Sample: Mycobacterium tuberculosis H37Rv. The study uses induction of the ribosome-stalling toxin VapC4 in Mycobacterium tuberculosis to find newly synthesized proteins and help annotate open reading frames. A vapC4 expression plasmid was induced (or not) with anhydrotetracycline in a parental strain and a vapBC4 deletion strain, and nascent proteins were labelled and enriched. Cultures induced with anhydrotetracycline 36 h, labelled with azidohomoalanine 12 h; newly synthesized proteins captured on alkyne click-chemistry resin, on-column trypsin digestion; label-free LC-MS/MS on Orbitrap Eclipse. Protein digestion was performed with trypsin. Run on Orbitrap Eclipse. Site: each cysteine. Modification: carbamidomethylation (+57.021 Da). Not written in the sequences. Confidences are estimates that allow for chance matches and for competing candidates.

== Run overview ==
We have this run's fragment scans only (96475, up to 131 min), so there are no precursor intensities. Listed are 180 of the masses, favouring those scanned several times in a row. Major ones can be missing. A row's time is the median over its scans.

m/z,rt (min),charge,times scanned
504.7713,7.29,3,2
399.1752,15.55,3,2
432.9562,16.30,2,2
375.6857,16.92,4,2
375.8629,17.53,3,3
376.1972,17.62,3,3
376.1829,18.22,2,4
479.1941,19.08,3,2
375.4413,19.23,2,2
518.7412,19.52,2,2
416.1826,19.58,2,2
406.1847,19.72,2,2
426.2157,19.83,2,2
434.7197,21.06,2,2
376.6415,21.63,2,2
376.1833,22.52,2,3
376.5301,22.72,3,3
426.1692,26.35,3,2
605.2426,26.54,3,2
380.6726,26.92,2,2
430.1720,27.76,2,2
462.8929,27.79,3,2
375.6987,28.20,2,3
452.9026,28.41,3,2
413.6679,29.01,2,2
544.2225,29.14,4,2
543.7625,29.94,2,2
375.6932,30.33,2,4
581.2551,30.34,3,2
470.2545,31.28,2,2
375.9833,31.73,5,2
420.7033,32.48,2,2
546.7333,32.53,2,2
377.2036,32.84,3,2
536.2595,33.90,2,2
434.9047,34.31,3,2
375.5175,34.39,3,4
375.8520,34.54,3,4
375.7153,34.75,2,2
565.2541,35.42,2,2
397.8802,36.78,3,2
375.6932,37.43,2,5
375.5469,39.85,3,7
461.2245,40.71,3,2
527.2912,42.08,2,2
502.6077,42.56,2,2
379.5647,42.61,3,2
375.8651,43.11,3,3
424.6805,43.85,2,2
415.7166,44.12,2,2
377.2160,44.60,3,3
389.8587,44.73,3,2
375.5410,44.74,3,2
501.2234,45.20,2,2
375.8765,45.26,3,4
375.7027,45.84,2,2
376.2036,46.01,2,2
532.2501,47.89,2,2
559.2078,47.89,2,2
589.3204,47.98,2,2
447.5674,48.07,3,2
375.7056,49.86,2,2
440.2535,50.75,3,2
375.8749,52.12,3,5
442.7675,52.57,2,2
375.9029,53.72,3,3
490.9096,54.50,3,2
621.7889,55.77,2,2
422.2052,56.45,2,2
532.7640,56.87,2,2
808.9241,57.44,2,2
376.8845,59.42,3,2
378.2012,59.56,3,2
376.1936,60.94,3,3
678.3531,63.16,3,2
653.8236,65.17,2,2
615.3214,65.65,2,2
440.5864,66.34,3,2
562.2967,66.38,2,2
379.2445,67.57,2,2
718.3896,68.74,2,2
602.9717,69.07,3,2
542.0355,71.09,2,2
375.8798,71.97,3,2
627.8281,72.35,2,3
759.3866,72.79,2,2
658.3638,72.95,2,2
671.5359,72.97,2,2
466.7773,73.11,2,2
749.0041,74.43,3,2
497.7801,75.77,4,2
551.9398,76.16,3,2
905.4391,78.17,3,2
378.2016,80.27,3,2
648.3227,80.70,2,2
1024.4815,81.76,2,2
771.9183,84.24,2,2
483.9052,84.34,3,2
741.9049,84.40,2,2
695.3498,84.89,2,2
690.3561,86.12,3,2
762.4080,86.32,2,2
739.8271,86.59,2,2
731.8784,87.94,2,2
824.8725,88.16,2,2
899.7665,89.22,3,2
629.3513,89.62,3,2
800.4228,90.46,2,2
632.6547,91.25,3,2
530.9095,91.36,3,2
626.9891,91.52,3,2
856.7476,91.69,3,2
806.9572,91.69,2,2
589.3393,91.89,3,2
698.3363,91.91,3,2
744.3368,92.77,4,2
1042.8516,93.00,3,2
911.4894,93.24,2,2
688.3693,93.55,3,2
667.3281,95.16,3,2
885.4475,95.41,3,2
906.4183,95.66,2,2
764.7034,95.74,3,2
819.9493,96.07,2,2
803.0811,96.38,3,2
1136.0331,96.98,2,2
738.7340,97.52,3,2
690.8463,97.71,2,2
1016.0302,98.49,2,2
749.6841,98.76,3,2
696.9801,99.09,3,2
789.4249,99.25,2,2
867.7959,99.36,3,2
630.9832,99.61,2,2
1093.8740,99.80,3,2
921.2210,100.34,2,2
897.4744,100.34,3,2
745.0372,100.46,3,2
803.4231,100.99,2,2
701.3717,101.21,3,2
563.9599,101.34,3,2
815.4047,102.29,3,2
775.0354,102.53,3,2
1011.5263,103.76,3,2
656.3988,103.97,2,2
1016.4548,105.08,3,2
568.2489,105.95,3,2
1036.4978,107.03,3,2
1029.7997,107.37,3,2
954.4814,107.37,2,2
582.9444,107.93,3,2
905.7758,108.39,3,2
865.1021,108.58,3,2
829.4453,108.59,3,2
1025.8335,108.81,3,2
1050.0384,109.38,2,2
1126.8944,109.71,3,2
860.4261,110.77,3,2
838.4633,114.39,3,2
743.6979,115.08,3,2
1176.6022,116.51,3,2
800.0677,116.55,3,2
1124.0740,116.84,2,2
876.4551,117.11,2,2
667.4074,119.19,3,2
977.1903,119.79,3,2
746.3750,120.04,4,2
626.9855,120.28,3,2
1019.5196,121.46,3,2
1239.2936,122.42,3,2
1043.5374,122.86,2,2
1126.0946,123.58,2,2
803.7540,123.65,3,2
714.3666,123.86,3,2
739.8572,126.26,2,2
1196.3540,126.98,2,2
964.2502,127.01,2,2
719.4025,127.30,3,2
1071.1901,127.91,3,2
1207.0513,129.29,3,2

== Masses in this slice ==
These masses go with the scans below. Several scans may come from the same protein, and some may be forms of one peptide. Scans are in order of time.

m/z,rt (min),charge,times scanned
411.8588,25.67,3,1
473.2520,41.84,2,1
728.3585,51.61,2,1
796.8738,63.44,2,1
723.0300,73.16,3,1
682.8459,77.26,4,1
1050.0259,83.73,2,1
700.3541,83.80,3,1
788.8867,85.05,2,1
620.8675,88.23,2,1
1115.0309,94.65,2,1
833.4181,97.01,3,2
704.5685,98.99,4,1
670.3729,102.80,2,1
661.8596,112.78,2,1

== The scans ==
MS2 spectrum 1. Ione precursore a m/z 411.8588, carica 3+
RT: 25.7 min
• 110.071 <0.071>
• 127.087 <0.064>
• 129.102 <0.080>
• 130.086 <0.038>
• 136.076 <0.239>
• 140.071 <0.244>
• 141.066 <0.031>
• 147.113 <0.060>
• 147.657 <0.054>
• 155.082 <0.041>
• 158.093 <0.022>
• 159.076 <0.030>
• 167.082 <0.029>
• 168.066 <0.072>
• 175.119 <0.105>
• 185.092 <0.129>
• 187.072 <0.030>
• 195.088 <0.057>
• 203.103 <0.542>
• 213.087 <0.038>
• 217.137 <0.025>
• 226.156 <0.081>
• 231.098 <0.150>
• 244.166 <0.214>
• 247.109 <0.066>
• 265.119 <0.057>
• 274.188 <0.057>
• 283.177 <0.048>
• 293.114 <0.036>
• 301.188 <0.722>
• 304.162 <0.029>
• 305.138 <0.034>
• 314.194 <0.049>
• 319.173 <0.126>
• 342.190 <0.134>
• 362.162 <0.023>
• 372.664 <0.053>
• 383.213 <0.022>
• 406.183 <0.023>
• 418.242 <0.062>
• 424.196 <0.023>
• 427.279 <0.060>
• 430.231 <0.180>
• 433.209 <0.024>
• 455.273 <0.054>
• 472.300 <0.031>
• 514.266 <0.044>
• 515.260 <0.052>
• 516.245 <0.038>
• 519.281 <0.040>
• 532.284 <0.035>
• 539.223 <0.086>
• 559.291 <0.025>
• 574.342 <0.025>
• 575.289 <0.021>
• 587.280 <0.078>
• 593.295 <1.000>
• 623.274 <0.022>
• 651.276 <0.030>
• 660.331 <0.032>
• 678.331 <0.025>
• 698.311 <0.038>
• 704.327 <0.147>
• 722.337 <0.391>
Interpretation: HGQTDYNVGSR - secure, 99%
Protein: Glucosyl-3-phosphoglycerate phosphatase (gpgP, P9WIC7)
Annotated peaks:
y1	175.119
y3	319.173
y4	418.242
y5	532.284
b2	195.088
b4	424.196
b5	539.223
y1-NH3	158.093
y5-NH3	515.260
b3-H2O	305.138
precursor-NH3^3	406.183
Imm-H	110.071
Imm-Y	136.076
Probably co-isolated: TEYEGPK, 2+, precursor 412.20. Ions: y1 147.113, b2 231.098, y2 244.166, y3 301.188, y4 430.231, y5 593.295, y6 722.337

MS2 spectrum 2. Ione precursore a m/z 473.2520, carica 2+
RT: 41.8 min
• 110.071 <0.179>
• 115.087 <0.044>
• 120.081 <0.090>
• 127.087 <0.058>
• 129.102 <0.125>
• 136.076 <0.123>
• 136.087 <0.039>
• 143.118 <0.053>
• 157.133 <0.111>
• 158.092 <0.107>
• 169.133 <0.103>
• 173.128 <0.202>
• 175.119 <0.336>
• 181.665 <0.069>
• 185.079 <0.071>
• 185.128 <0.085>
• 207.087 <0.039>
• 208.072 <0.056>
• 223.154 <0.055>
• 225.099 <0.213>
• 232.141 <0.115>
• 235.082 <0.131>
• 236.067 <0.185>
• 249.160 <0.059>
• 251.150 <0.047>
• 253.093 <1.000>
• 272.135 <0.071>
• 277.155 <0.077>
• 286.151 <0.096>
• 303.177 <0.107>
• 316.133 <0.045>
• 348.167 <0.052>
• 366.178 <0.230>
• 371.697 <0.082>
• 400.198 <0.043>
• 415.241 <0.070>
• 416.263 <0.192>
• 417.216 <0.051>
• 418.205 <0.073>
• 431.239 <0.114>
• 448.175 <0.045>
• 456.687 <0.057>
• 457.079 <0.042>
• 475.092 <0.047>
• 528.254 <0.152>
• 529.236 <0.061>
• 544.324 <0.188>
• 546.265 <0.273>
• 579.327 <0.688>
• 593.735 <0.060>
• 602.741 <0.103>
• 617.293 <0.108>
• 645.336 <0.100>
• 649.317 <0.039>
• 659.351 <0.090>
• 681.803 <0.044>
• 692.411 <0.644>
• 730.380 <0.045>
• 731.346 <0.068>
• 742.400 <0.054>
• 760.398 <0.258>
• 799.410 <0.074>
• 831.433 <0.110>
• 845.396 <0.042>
Interpretation: DHLYIAGR via the M+1 peak - probable, 90%
Protein: Long-chain-fatty-acid--AMP ligase FadD32 (fadD32, O53580)
Annotated peaks:
y1	175.119
y2	232.141
y3	303.177
y4	416.263
y5	579.327
y6	692.411
y7^2	415.241
b2	253.093
b3	366.178
b4	529.236
y1-NH3	158.092
y3-NH3	286.151
b2-H2O	235.082
b3-H2O	348.167
a2	225.099
IA-CO internal	157.133
IA internal	185.128
HL-CO internal	223.154
LY-CO internal	249.160
HL internal	251.150
LY internal	277.155
Imm-H	110.071
Imm-Y	136.076
Probably co-isolated: FGPVQADGR, 2+, precursor 473.74. Ions: y4 418.205, y5 546.265, y6 645.336, y8 799.410

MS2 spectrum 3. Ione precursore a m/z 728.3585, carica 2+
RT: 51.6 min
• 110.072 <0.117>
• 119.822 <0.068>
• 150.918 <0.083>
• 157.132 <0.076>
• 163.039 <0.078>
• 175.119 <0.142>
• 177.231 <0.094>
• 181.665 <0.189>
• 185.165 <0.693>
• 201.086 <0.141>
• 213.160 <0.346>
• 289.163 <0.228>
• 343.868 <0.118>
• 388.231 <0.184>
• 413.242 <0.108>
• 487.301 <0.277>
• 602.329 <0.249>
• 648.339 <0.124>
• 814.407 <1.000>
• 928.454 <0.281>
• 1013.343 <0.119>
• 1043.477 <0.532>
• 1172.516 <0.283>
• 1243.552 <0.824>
Interpretation: VIAEDNPDDVVNR - secure, 99%
Protein: DUF559 domain-containing protein (MT3817, Q7D505)
Annotated peaks:
y1	175.119
y2	289.163
y3	388.231
y4	487.301
y5	602.329
y7	814.407
y8	928.454
y9	1043.477
y10	1172.516
y11	1243.552
b2	213.160
b4	413.242
a2	185.165
AE internal	201.086

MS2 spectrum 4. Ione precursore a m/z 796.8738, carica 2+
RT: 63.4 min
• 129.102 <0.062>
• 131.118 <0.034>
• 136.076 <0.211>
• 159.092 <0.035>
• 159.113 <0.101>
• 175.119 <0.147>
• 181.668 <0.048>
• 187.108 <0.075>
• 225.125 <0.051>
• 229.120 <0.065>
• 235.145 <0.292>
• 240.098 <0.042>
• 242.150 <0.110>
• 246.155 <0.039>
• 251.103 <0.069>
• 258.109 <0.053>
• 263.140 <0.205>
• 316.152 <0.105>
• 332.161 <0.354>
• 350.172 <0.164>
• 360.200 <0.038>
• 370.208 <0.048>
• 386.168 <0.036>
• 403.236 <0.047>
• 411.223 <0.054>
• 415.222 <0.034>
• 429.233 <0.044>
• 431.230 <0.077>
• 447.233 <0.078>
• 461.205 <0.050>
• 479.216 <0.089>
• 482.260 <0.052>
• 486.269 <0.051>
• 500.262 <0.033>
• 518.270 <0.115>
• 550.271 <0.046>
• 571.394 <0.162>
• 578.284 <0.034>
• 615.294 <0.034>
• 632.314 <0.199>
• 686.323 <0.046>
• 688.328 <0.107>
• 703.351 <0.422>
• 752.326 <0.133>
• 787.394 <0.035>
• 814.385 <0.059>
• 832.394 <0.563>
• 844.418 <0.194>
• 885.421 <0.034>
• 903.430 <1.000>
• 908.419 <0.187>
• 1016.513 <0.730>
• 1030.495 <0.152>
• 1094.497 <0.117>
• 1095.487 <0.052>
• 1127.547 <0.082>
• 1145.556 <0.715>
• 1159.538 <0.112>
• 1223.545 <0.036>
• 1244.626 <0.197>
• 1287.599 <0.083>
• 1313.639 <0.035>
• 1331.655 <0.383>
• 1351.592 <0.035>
Interpretation: IQQEWGVSDEVM(ox)R - probable, 90%
Protein: Aspartyl/glutamyl-tRNA(Asn/Gln) amidotransferase subunit B (gatB, P9WN61)
Annotated peaks:
y1	175.119
y4	550.271
y6	752.326
y8	908.419
y9	1094.497
y10	1223.545
y11	1351.592
b2	242.150
b3	370.208
y4-CH4SO	486.269
y6-CH4SO	688.328
y7-CH4SO	787.394
y8-CH4SO	844.418
y9-CH4SO	1030.495
y10-CH4SO	1159.538
y11-CH4SO	1287.599
b2-NH3	225.125
Imm-W	159.092
Probably co-isolated: VYSVELAEANASNAR, 2+, precursor 797.40. Ions: y2 246.155, b2 263.140, b3 350.172, y3 360.200, y4 447.233, y5 518.270, b5 578.284, y6 632.314, y7 703.351, y8 832.394, y9 903.430, y10 1016.513, y11 1145.556, y12 1244.626, y13 1331.655

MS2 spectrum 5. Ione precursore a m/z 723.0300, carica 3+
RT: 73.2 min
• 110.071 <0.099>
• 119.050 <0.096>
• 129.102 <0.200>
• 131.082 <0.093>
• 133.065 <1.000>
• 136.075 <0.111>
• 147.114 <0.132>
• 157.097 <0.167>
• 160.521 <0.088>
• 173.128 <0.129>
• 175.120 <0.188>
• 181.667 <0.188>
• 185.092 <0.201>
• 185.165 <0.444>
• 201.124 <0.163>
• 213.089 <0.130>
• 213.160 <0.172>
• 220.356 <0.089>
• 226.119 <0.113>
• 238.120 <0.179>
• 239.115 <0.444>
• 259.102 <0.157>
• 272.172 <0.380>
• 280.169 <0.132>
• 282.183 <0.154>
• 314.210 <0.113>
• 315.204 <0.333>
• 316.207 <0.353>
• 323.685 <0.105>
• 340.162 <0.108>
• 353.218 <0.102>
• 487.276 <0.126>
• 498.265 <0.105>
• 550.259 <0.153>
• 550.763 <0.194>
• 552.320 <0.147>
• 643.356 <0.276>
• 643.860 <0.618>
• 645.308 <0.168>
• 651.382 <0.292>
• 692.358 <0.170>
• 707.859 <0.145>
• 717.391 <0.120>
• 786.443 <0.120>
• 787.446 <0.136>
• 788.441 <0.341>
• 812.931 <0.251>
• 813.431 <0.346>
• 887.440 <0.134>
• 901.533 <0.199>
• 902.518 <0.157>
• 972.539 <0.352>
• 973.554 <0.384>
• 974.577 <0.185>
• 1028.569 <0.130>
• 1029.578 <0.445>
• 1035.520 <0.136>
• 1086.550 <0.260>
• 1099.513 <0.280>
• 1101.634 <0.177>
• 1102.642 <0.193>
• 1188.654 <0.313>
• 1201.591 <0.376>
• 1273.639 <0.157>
Interpretation: no confident match

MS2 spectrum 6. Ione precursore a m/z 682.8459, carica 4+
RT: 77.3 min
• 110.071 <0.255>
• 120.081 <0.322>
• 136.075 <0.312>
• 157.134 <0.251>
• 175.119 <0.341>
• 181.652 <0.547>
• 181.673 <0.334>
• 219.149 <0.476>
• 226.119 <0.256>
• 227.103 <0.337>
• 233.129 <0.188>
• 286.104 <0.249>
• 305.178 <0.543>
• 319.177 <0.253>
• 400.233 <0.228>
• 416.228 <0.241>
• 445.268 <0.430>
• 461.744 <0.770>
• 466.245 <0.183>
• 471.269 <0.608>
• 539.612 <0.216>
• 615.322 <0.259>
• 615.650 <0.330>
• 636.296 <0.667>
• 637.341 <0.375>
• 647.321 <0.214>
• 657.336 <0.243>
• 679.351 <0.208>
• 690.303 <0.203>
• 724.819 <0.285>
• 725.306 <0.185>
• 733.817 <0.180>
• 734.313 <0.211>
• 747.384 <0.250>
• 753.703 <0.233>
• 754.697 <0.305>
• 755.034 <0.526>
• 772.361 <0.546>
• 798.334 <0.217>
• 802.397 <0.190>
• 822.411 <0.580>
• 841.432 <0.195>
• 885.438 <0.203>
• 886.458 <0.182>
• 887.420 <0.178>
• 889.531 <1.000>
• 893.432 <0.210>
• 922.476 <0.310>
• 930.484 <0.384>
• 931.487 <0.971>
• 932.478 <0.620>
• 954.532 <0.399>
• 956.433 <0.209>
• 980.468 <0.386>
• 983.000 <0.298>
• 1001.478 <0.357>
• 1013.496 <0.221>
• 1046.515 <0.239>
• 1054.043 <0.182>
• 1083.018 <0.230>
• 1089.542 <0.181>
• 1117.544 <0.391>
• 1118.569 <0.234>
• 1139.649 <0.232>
Interpretation: LRETHLGDWQGLTHAQIDADAPGAR - probable, 90%
Protein: Glucosyl-3-phosphoglycerate phosphatase (gpgP, P9WIC7)
Annotated peaks:
y1	175.119
y4	400.233
y5	471.269
y7	657.336
y8	772.361
y9	885.438
y10	1013.496
y20^2	1046.515
b5	637.341
b5^2	319.177
b8	922.476
b8^2	461.744
b11^2	647.321
b16^3	615.322
y16-NH3^2	802.397
APG internal	226.119
Imm-H	110.071
Probably co-isolated: ALADEKVNILSASVTTSGDR, 3+, precursor 683.03. Ions: y6 636.296, y9 893.432, b9 954.532, y10 980.468

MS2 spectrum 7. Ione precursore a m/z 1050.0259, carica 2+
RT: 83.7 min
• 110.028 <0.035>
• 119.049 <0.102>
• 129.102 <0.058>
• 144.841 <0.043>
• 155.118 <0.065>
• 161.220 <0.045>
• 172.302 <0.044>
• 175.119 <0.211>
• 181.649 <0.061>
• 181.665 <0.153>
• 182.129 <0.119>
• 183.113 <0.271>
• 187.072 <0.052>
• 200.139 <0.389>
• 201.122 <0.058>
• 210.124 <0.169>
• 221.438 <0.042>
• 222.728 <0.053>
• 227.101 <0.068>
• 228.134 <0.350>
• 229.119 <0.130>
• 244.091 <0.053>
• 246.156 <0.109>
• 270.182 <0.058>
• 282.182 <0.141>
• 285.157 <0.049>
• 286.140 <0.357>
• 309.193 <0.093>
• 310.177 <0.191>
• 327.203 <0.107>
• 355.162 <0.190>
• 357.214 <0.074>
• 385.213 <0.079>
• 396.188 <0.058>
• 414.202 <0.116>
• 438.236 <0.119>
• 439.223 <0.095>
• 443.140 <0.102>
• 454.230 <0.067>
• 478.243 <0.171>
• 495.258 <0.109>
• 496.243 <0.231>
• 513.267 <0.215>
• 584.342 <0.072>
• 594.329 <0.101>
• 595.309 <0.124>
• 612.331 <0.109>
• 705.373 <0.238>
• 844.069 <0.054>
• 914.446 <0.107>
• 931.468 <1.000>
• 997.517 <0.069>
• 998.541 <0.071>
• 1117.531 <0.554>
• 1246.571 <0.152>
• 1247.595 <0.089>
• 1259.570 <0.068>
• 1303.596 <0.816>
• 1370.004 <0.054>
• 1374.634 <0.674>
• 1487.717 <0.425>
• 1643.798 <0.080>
Interpretation: QVVEGVLAGEGEPEQVMTAR - secure, 99%
Protein: Aspartyl/glutamyl-tRNA(Asn/Gln) amidotransferase subunit B (gatB, P9WN61)
Annotated peaks:
y1	175.119
y2	246.156
y4	478.243
y6	705.373
y8	931.468
y10	1117.531
y11	1246.571
y12	1303.596
y13	1374.634
y14	1487.717
y16	1643.798
b2	228.134
b3	327.203
b5	513.267
b6	612.331
y8-NH3	914.446
b2-H2O	210.124
b3-H2O	309.193
b3-NH3	310.177
b4-H2O	438.236
b4-NH3	439.223
b5-H2O	495.258
b5-NH3	496.243
b6-H2O	594.329
b6-NH3	595.309
a2	200.139
a6	584.342
EG internal	187.072
VE-CO internal	201.122
EP internal	227.101
VE internal	229.119
GEG internal	244.091
GVL internal	270.182
VEG internal	286.140
PEQ internal	355.162
PEQV internal	454.230

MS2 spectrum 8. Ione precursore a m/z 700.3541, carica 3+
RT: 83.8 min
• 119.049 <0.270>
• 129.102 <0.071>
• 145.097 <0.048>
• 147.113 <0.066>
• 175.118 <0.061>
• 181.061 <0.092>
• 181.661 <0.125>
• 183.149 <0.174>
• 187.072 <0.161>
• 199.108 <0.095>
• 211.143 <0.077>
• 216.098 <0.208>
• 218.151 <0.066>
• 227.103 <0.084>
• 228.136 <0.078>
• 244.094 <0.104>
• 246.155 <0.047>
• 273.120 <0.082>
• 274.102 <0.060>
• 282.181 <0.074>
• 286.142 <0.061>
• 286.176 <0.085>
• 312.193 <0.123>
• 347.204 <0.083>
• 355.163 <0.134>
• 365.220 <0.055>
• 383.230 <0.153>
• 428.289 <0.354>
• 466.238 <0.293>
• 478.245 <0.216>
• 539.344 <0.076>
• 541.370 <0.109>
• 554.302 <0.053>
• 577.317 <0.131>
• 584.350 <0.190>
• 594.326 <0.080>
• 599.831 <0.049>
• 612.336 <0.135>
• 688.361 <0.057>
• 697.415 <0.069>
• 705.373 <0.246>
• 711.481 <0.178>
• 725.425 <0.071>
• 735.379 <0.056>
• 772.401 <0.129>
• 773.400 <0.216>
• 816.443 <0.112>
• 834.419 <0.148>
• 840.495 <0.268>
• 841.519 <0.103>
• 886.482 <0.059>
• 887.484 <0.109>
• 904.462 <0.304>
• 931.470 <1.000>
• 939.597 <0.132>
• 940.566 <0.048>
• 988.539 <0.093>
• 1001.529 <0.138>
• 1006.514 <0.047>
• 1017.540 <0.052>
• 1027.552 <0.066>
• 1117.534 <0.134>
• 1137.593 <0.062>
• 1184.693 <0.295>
The same neutral mass as scan 7, at another charge and at about the same time. Recurring here: that scan's b2, b6, y1, y2, y4, y6, y8 and y10.
Interpretation: QVVEGVLAGEGEPEQVMTAR - secure, 99%
Protein: Aspartyl/glutamyl-tRNA(Asn/Gln) amidotransferase subunit B (gatB, P9WN61)
Annotated peaks:
y1	175.118
y2	246.155
y3	347.204
y4	478.245
y5	577.317
y6	705.373
y7	834.419
y8	931.470
y8^2	466.238
y10	1117.534
b2	228.136
b6	612.336
b7	725.425
b6-H2O	594.326
GEG internal	244.094
VEG internal	286.142
PEQ internal	355.163

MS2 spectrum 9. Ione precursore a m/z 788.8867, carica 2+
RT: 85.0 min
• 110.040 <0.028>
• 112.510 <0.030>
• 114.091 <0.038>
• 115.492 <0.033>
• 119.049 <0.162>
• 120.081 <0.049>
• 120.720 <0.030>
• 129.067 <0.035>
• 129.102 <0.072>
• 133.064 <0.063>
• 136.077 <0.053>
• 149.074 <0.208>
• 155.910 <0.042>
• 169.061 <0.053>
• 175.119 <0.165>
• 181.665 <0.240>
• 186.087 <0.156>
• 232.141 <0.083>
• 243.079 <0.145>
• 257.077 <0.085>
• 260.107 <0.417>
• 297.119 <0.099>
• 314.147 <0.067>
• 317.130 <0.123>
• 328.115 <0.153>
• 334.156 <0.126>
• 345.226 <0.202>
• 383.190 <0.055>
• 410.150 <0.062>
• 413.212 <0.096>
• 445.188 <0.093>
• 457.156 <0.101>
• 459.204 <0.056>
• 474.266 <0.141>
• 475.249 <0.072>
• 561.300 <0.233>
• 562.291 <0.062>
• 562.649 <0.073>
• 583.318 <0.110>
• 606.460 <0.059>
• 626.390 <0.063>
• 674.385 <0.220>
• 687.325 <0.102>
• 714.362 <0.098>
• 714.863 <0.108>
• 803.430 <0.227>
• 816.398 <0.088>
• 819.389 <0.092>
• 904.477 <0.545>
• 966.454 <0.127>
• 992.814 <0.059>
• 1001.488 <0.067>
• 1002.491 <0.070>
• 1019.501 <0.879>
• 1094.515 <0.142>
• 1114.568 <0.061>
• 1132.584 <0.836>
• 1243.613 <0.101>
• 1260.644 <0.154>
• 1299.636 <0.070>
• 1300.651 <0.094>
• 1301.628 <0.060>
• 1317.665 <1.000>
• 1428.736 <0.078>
Interpretation: MQGQLDTELSELGR - secure, 99%
Protein: Glucosyl-3-phosphoglycerate phosphatase (gpgP, P9WIC7)
Annotated peaks:
y1	175.119
y2	232.141
y3	345.226
y4	474.266
y5	561.300
y6	674.385
y7	803.430
y8	904.477
y9	1019.501
y10	1132.584
y11	1260.644
y12	1317.665
b2	260.107
b3	317.130
b4	445.188
y9-H2O	1001.488
y10-H2O	1114.568
y11-NH3	1243.613
y12-NH3	1300.651
y13-H2O^2	714.362
b2-NH3	243.079
QG internal	186.087
QGQ internal	314.147
y13-H2O^2+i	714.863
y9-H2O+i	1002.491

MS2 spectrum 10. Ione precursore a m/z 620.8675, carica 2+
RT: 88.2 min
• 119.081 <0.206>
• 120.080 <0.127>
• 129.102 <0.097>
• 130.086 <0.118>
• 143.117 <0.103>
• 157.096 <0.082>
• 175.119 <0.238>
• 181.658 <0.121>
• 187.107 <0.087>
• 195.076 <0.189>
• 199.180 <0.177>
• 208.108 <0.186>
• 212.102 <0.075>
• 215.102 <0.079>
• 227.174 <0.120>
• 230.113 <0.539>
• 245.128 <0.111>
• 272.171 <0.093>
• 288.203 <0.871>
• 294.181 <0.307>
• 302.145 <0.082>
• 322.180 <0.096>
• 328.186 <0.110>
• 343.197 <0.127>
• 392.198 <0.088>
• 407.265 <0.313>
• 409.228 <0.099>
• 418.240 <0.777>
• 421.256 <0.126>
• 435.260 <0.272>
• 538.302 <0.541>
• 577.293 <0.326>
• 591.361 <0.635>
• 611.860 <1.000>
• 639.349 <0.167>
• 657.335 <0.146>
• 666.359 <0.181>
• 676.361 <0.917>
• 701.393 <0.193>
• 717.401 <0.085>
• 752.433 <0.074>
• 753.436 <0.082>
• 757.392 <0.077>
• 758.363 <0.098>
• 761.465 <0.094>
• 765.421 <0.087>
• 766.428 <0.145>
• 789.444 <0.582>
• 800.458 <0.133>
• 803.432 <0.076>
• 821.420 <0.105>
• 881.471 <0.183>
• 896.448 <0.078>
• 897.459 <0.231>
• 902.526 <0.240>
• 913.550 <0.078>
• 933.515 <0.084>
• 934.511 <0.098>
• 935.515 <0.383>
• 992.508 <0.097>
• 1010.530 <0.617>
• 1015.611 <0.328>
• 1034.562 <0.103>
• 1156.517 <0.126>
Interpretation: QPLLIVSSDLR - secure, 99%
Protein: Glucosyl-3-phosphoglycerate phosphatase (gpgP, P9WIC7)
Annotated peaks:
y1	175.119
y2	288.203
y5	577.293
y6	676.361
y7	789.444
y8	902.526
y9	1015.611
b2-H2O	208.108
b4-NH3	435.260
b9-H2O	935.515
precursor-H2O^2	611.860
Probably co-isolated: TTSNAHTLTGDGIGIVFR, 3+, precursor 620.66. Ions: y3 421.256, y5 591.361, y7 761.465, y9 933.515, y10 1034.562, b12 1156.517

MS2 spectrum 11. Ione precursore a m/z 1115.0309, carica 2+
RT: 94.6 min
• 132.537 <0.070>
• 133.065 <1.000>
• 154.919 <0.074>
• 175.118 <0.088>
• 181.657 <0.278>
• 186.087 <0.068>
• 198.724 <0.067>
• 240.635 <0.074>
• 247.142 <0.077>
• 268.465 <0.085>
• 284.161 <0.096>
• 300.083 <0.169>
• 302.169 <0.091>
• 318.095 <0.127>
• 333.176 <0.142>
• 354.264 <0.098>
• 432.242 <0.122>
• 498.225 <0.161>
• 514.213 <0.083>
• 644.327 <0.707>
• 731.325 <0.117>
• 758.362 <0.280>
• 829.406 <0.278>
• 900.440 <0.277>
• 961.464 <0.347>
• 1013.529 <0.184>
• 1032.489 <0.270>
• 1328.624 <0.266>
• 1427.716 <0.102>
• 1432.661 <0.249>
Interpretation: DDSLTQAAVDEALAANPDVADK - secure, 99%
Protein: Aspartyl/glutamyl-tRNA(Asn/Gln) amidotransferase subunit B (gatB, P9WN61)
Annotated peaks:
y3	333.176
y4	432.242
y6	644.327
y7	758.362
y8	829.406
y9	900.440
y10	1013.529
y13	1328.624
y14	1427.716
b3	318.095
b7	731.325
b3-H2O	300.083
b5-H2O	514.213
AN internal	186.087
SLT-H2O internal	284.161
SLT internal	302.169

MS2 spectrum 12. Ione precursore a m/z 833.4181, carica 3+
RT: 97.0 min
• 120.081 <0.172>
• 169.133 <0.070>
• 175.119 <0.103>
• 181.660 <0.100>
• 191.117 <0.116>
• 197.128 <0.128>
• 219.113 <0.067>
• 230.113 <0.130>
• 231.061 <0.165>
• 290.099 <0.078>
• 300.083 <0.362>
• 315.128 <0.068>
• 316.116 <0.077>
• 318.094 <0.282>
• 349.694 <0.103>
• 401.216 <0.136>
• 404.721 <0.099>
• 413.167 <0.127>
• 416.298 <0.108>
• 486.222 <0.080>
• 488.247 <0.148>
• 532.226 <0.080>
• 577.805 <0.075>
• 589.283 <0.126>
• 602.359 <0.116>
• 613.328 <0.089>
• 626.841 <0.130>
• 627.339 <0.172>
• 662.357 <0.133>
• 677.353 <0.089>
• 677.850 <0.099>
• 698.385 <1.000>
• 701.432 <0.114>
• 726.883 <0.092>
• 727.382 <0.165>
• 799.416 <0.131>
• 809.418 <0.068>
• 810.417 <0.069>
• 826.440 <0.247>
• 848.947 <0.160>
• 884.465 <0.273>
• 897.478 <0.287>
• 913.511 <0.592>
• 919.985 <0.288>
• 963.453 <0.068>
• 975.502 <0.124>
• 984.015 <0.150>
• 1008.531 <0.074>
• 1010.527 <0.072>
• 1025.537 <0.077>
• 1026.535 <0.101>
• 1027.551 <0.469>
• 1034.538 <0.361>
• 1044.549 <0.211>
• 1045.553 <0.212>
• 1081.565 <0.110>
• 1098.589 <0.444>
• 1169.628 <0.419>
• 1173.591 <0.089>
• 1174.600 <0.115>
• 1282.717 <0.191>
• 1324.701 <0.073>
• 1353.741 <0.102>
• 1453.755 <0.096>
Compared with scan 11, this peptide measures about 269.19 Da heavier. The peaks in common include scan 11's b3. Moved by the same mass: scan 11's y3 to 602.359 (y5 here), y4 to 701.432 (y6 here), y6 to 913.511 (y8 here), y7 to 1027.551 (y9 here), y8 to 1098.589 (y10 here).
Interpretation: DDSLTQAAVDEALAANPDVADKIR - secure, 99%
Protein: Aspartyl/glutamyl-tRNA(Asn/Gln) amidotransferase subunit B (gatB, P9WN61)
Annotated peaks:
y1	175.119
y3	416.298
y5	602.359
y6	701.432
y8	913.511
y9	1027.551
y10	1098.589
y11	1169.628
y12	1282.717
y13	1353.741
y15^2	799.416
y16^2	848.947
y17^2	884.465
y18^2	919.985
y19^2	984.015
y20^2	1034.538
b2	231.061
b3	318.094
b5	532.226
y9-NH3	1010.527
y10-NH3	1081.565
y19-NH3^2	975.502
y20-H2O^2	1025.537
b3-H2O	300.083
b4-H2O	413.167
a3	290.099
TQ internal	230.113
DEA internal	316.116
Probably co-isolated: VPVFTGHSLSINAEFAQPLSPER, 3+, precursor 832.77. Ions: b2 197.128, y3 401.216, y4 488.247, y6 698.385, y7 826.440, y8 897.478, y9 1044.549, y10 1173.591

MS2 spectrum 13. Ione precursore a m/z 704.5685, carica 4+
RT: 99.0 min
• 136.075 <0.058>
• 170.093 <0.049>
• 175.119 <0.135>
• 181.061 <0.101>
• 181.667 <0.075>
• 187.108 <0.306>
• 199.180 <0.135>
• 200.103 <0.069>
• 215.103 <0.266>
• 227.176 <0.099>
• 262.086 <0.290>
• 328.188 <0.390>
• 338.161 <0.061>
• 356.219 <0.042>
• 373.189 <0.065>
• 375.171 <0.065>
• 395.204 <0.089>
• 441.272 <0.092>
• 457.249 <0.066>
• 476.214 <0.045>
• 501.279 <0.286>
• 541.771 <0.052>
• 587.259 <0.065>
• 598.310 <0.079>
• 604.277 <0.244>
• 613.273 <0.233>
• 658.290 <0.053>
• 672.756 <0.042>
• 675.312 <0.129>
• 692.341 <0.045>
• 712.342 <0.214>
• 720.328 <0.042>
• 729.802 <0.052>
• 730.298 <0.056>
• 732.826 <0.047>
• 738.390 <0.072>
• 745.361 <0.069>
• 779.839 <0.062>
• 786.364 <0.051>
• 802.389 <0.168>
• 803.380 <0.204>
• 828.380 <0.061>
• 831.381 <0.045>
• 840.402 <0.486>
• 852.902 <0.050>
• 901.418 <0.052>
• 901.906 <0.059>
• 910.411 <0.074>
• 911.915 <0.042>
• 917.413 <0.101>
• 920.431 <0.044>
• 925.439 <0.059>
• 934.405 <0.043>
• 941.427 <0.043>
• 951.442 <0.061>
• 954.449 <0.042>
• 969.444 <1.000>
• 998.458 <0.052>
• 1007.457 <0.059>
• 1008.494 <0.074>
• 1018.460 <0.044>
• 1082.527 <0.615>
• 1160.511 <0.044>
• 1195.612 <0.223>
Interpretation: NVGVLDM(ox)GWEKYM(ox)VAAEYDGDQHR - uncertain, 45%
Protein: DUF559 domain-containing protein (MT3817, Q7D505), if the peptide is right
Annotated peaks:
y1	175.119
y16^2	1007.457
b6	598.310
b7	745.361
b8	802.389
y16-H2O^2	998.458
b17-H2O^2	954.449
Imm-Y	136.075

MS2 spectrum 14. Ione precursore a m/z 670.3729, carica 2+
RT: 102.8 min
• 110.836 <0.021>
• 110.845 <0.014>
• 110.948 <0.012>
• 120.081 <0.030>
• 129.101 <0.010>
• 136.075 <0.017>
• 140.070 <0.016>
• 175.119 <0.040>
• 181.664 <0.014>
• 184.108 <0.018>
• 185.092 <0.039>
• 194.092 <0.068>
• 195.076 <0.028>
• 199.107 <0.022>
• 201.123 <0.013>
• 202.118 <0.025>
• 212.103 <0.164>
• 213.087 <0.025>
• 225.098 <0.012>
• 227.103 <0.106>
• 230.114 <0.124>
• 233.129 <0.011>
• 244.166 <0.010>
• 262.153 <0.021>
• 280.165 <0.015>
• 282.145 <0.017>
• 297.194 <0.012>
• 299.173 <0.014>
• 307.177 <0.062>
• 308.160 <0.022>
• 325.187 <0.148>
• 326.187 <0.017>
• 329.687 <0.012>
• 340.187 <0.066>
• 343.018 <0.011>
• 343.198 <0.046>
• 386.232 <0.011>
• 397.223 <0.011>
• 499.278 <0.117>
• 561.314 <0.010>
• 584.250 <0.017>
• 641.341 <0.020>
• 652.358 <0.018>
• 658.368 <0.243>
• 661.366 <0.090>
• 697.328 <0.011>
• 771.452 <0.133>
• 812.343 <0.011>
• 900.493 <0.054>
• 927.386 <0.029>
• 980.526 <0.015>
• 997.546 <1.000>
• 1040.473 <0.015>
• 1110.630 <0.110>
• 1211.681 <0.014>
Interpretation: QTIPELPWLSR - secure, 99%
Protein: Aspartyl/glutamyl-tRNA(Asn/Gln) amidotransferase subunit B (gatB, P9WN61)
Annotated peaks:
y1	175.119
y2	262.153
y4	561.314
y5	658.368
y5^2	329.687
y6	771.452
y6^2	386.232
y7	900.493
y8	997.546
y8^2	499.278
y9	1110.630
y10	1211.681
b2	230.114
b3	343.198
y5-NH3	641.341
y8-NH3	980.526
b2-H2O	212.103
b2-NH3	213.087
b3-H2O	325.187
a2	202.118
precursor-H2O^2	661.366
PE-CO internal	199.107
LS internal	201.123
PE internal	227.103
IPE internal	340.187
LPW internal	397.223

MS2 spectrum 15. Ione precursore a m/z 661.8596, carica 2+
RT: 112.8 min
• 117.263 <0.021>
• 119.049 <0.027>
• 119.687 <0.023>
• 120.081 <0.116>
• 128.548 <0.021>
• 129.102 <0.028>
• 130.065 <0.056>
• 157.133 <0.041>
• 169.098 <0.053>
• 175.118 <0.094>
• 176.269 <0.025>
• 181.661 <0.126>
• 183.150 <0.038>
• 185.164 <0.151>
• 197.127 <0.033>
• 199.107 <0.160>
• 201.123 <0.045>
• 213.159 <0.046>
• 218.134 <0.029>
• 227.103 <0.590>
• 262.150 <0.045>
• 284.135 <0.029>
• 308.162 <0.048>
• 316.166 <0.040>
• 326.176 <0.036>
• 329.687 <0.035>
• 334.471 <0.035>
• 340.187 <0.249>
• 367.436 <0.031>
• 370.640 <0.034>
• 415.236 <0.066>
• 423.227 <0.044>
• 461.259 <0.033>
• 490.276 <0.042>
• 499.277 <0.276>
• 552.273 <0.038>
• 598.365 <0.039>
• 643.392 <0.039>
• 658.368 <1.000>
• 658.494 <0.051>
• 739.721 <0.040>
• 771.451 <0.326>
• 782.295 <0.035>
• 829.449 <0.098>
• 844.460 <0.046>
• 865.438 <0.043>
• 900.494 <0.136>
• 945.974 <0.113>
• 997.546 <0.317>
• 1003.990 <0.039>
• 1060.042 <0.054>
Relative to scan 14, the neutral mass is about 17.03 Da lighter. The peaks in common include scan 14's y1, y2, y5, y5^2, y6, y7, y8 and y8^2.
Interpretation: (pyro)-QTIPELPWLSR - secure, 99%
Protein: Aspartyl/glutamyl-tRNA(Asn/Gln) amidotransferase subunit B (gatB, P9WN61)
Annotated peaks:
y1	175.118
y2	262.150
y5	658.368
y5^2	329.687
y6	771.451
y7	900.494
y8	997.546
y8^2	499.277
b4	423.227
y8-H2O^2	490.276
b3-H2O	308.162
PE-CO internal	199.107
LS internal	201.123
PE internal	227.103
IPE internal	340.187

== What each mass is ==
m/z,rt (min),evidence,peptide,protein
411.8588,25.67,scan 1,HGQTDYNVGSR,gpgP
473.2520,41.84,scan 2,DHLYIAGR via the M+1 peak,fadD32
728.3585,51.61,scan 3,VIAEDNPDDVVNR,DUF559 domain-containing protein (Q7D505)
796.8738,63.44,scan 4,IQQEWGVSDEVM(ox)R,gatB
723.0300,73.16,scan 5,unassigned,-
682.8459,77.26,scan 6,LRETHLGDWQGLTHAQIDADAPGAR,gpgP
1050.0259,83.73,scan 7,QVVEGVLAGEGEPEQVMTAR,gatB
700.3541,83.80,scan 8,QVVEGVLAGEGEPEQVMTAR,gatB
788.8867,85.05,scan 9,MQGQLDTELSELGR,gpgP
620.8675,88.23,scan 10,QPLLIVSSDLR,gpgP
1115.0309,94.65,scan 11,DDSLTQAAVDEALAANPDVADK,gatB
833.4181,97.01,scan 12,DDSLTQAAVDEALAANPDVADKIR,gatB
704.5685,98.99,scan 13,NVGVLDM(ox)GWEKYM(ox)VAAEYDGDQHR (only a guess),"DUF559 domain-containing protein (Q7D505), if the peptide is right"
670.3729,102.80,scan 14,QTIPELPWLSR,gatB
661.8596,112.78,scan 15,(pyro)-QTIPELPWLSR,gatB

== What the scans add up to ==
- Scans 1, 6, 9 and 10: 4 peptides of Glucosyl-3-phosphoglycerate phosphatase (gpgP, P9WIC7). These scans cover residues 11-35, 49-59 and 82-106 of its 223 residues.
- Scans 4, 7, 8, 11, 12, 14 and 15: 5 peptides of Aspartyl/glutamyl-tRNA(Asn/Gln) amidotransferase subunit B (gatB, P9WN61). These scans cover residues 325-335, 338-350, 422-441 and 448-471 of its 509 residues.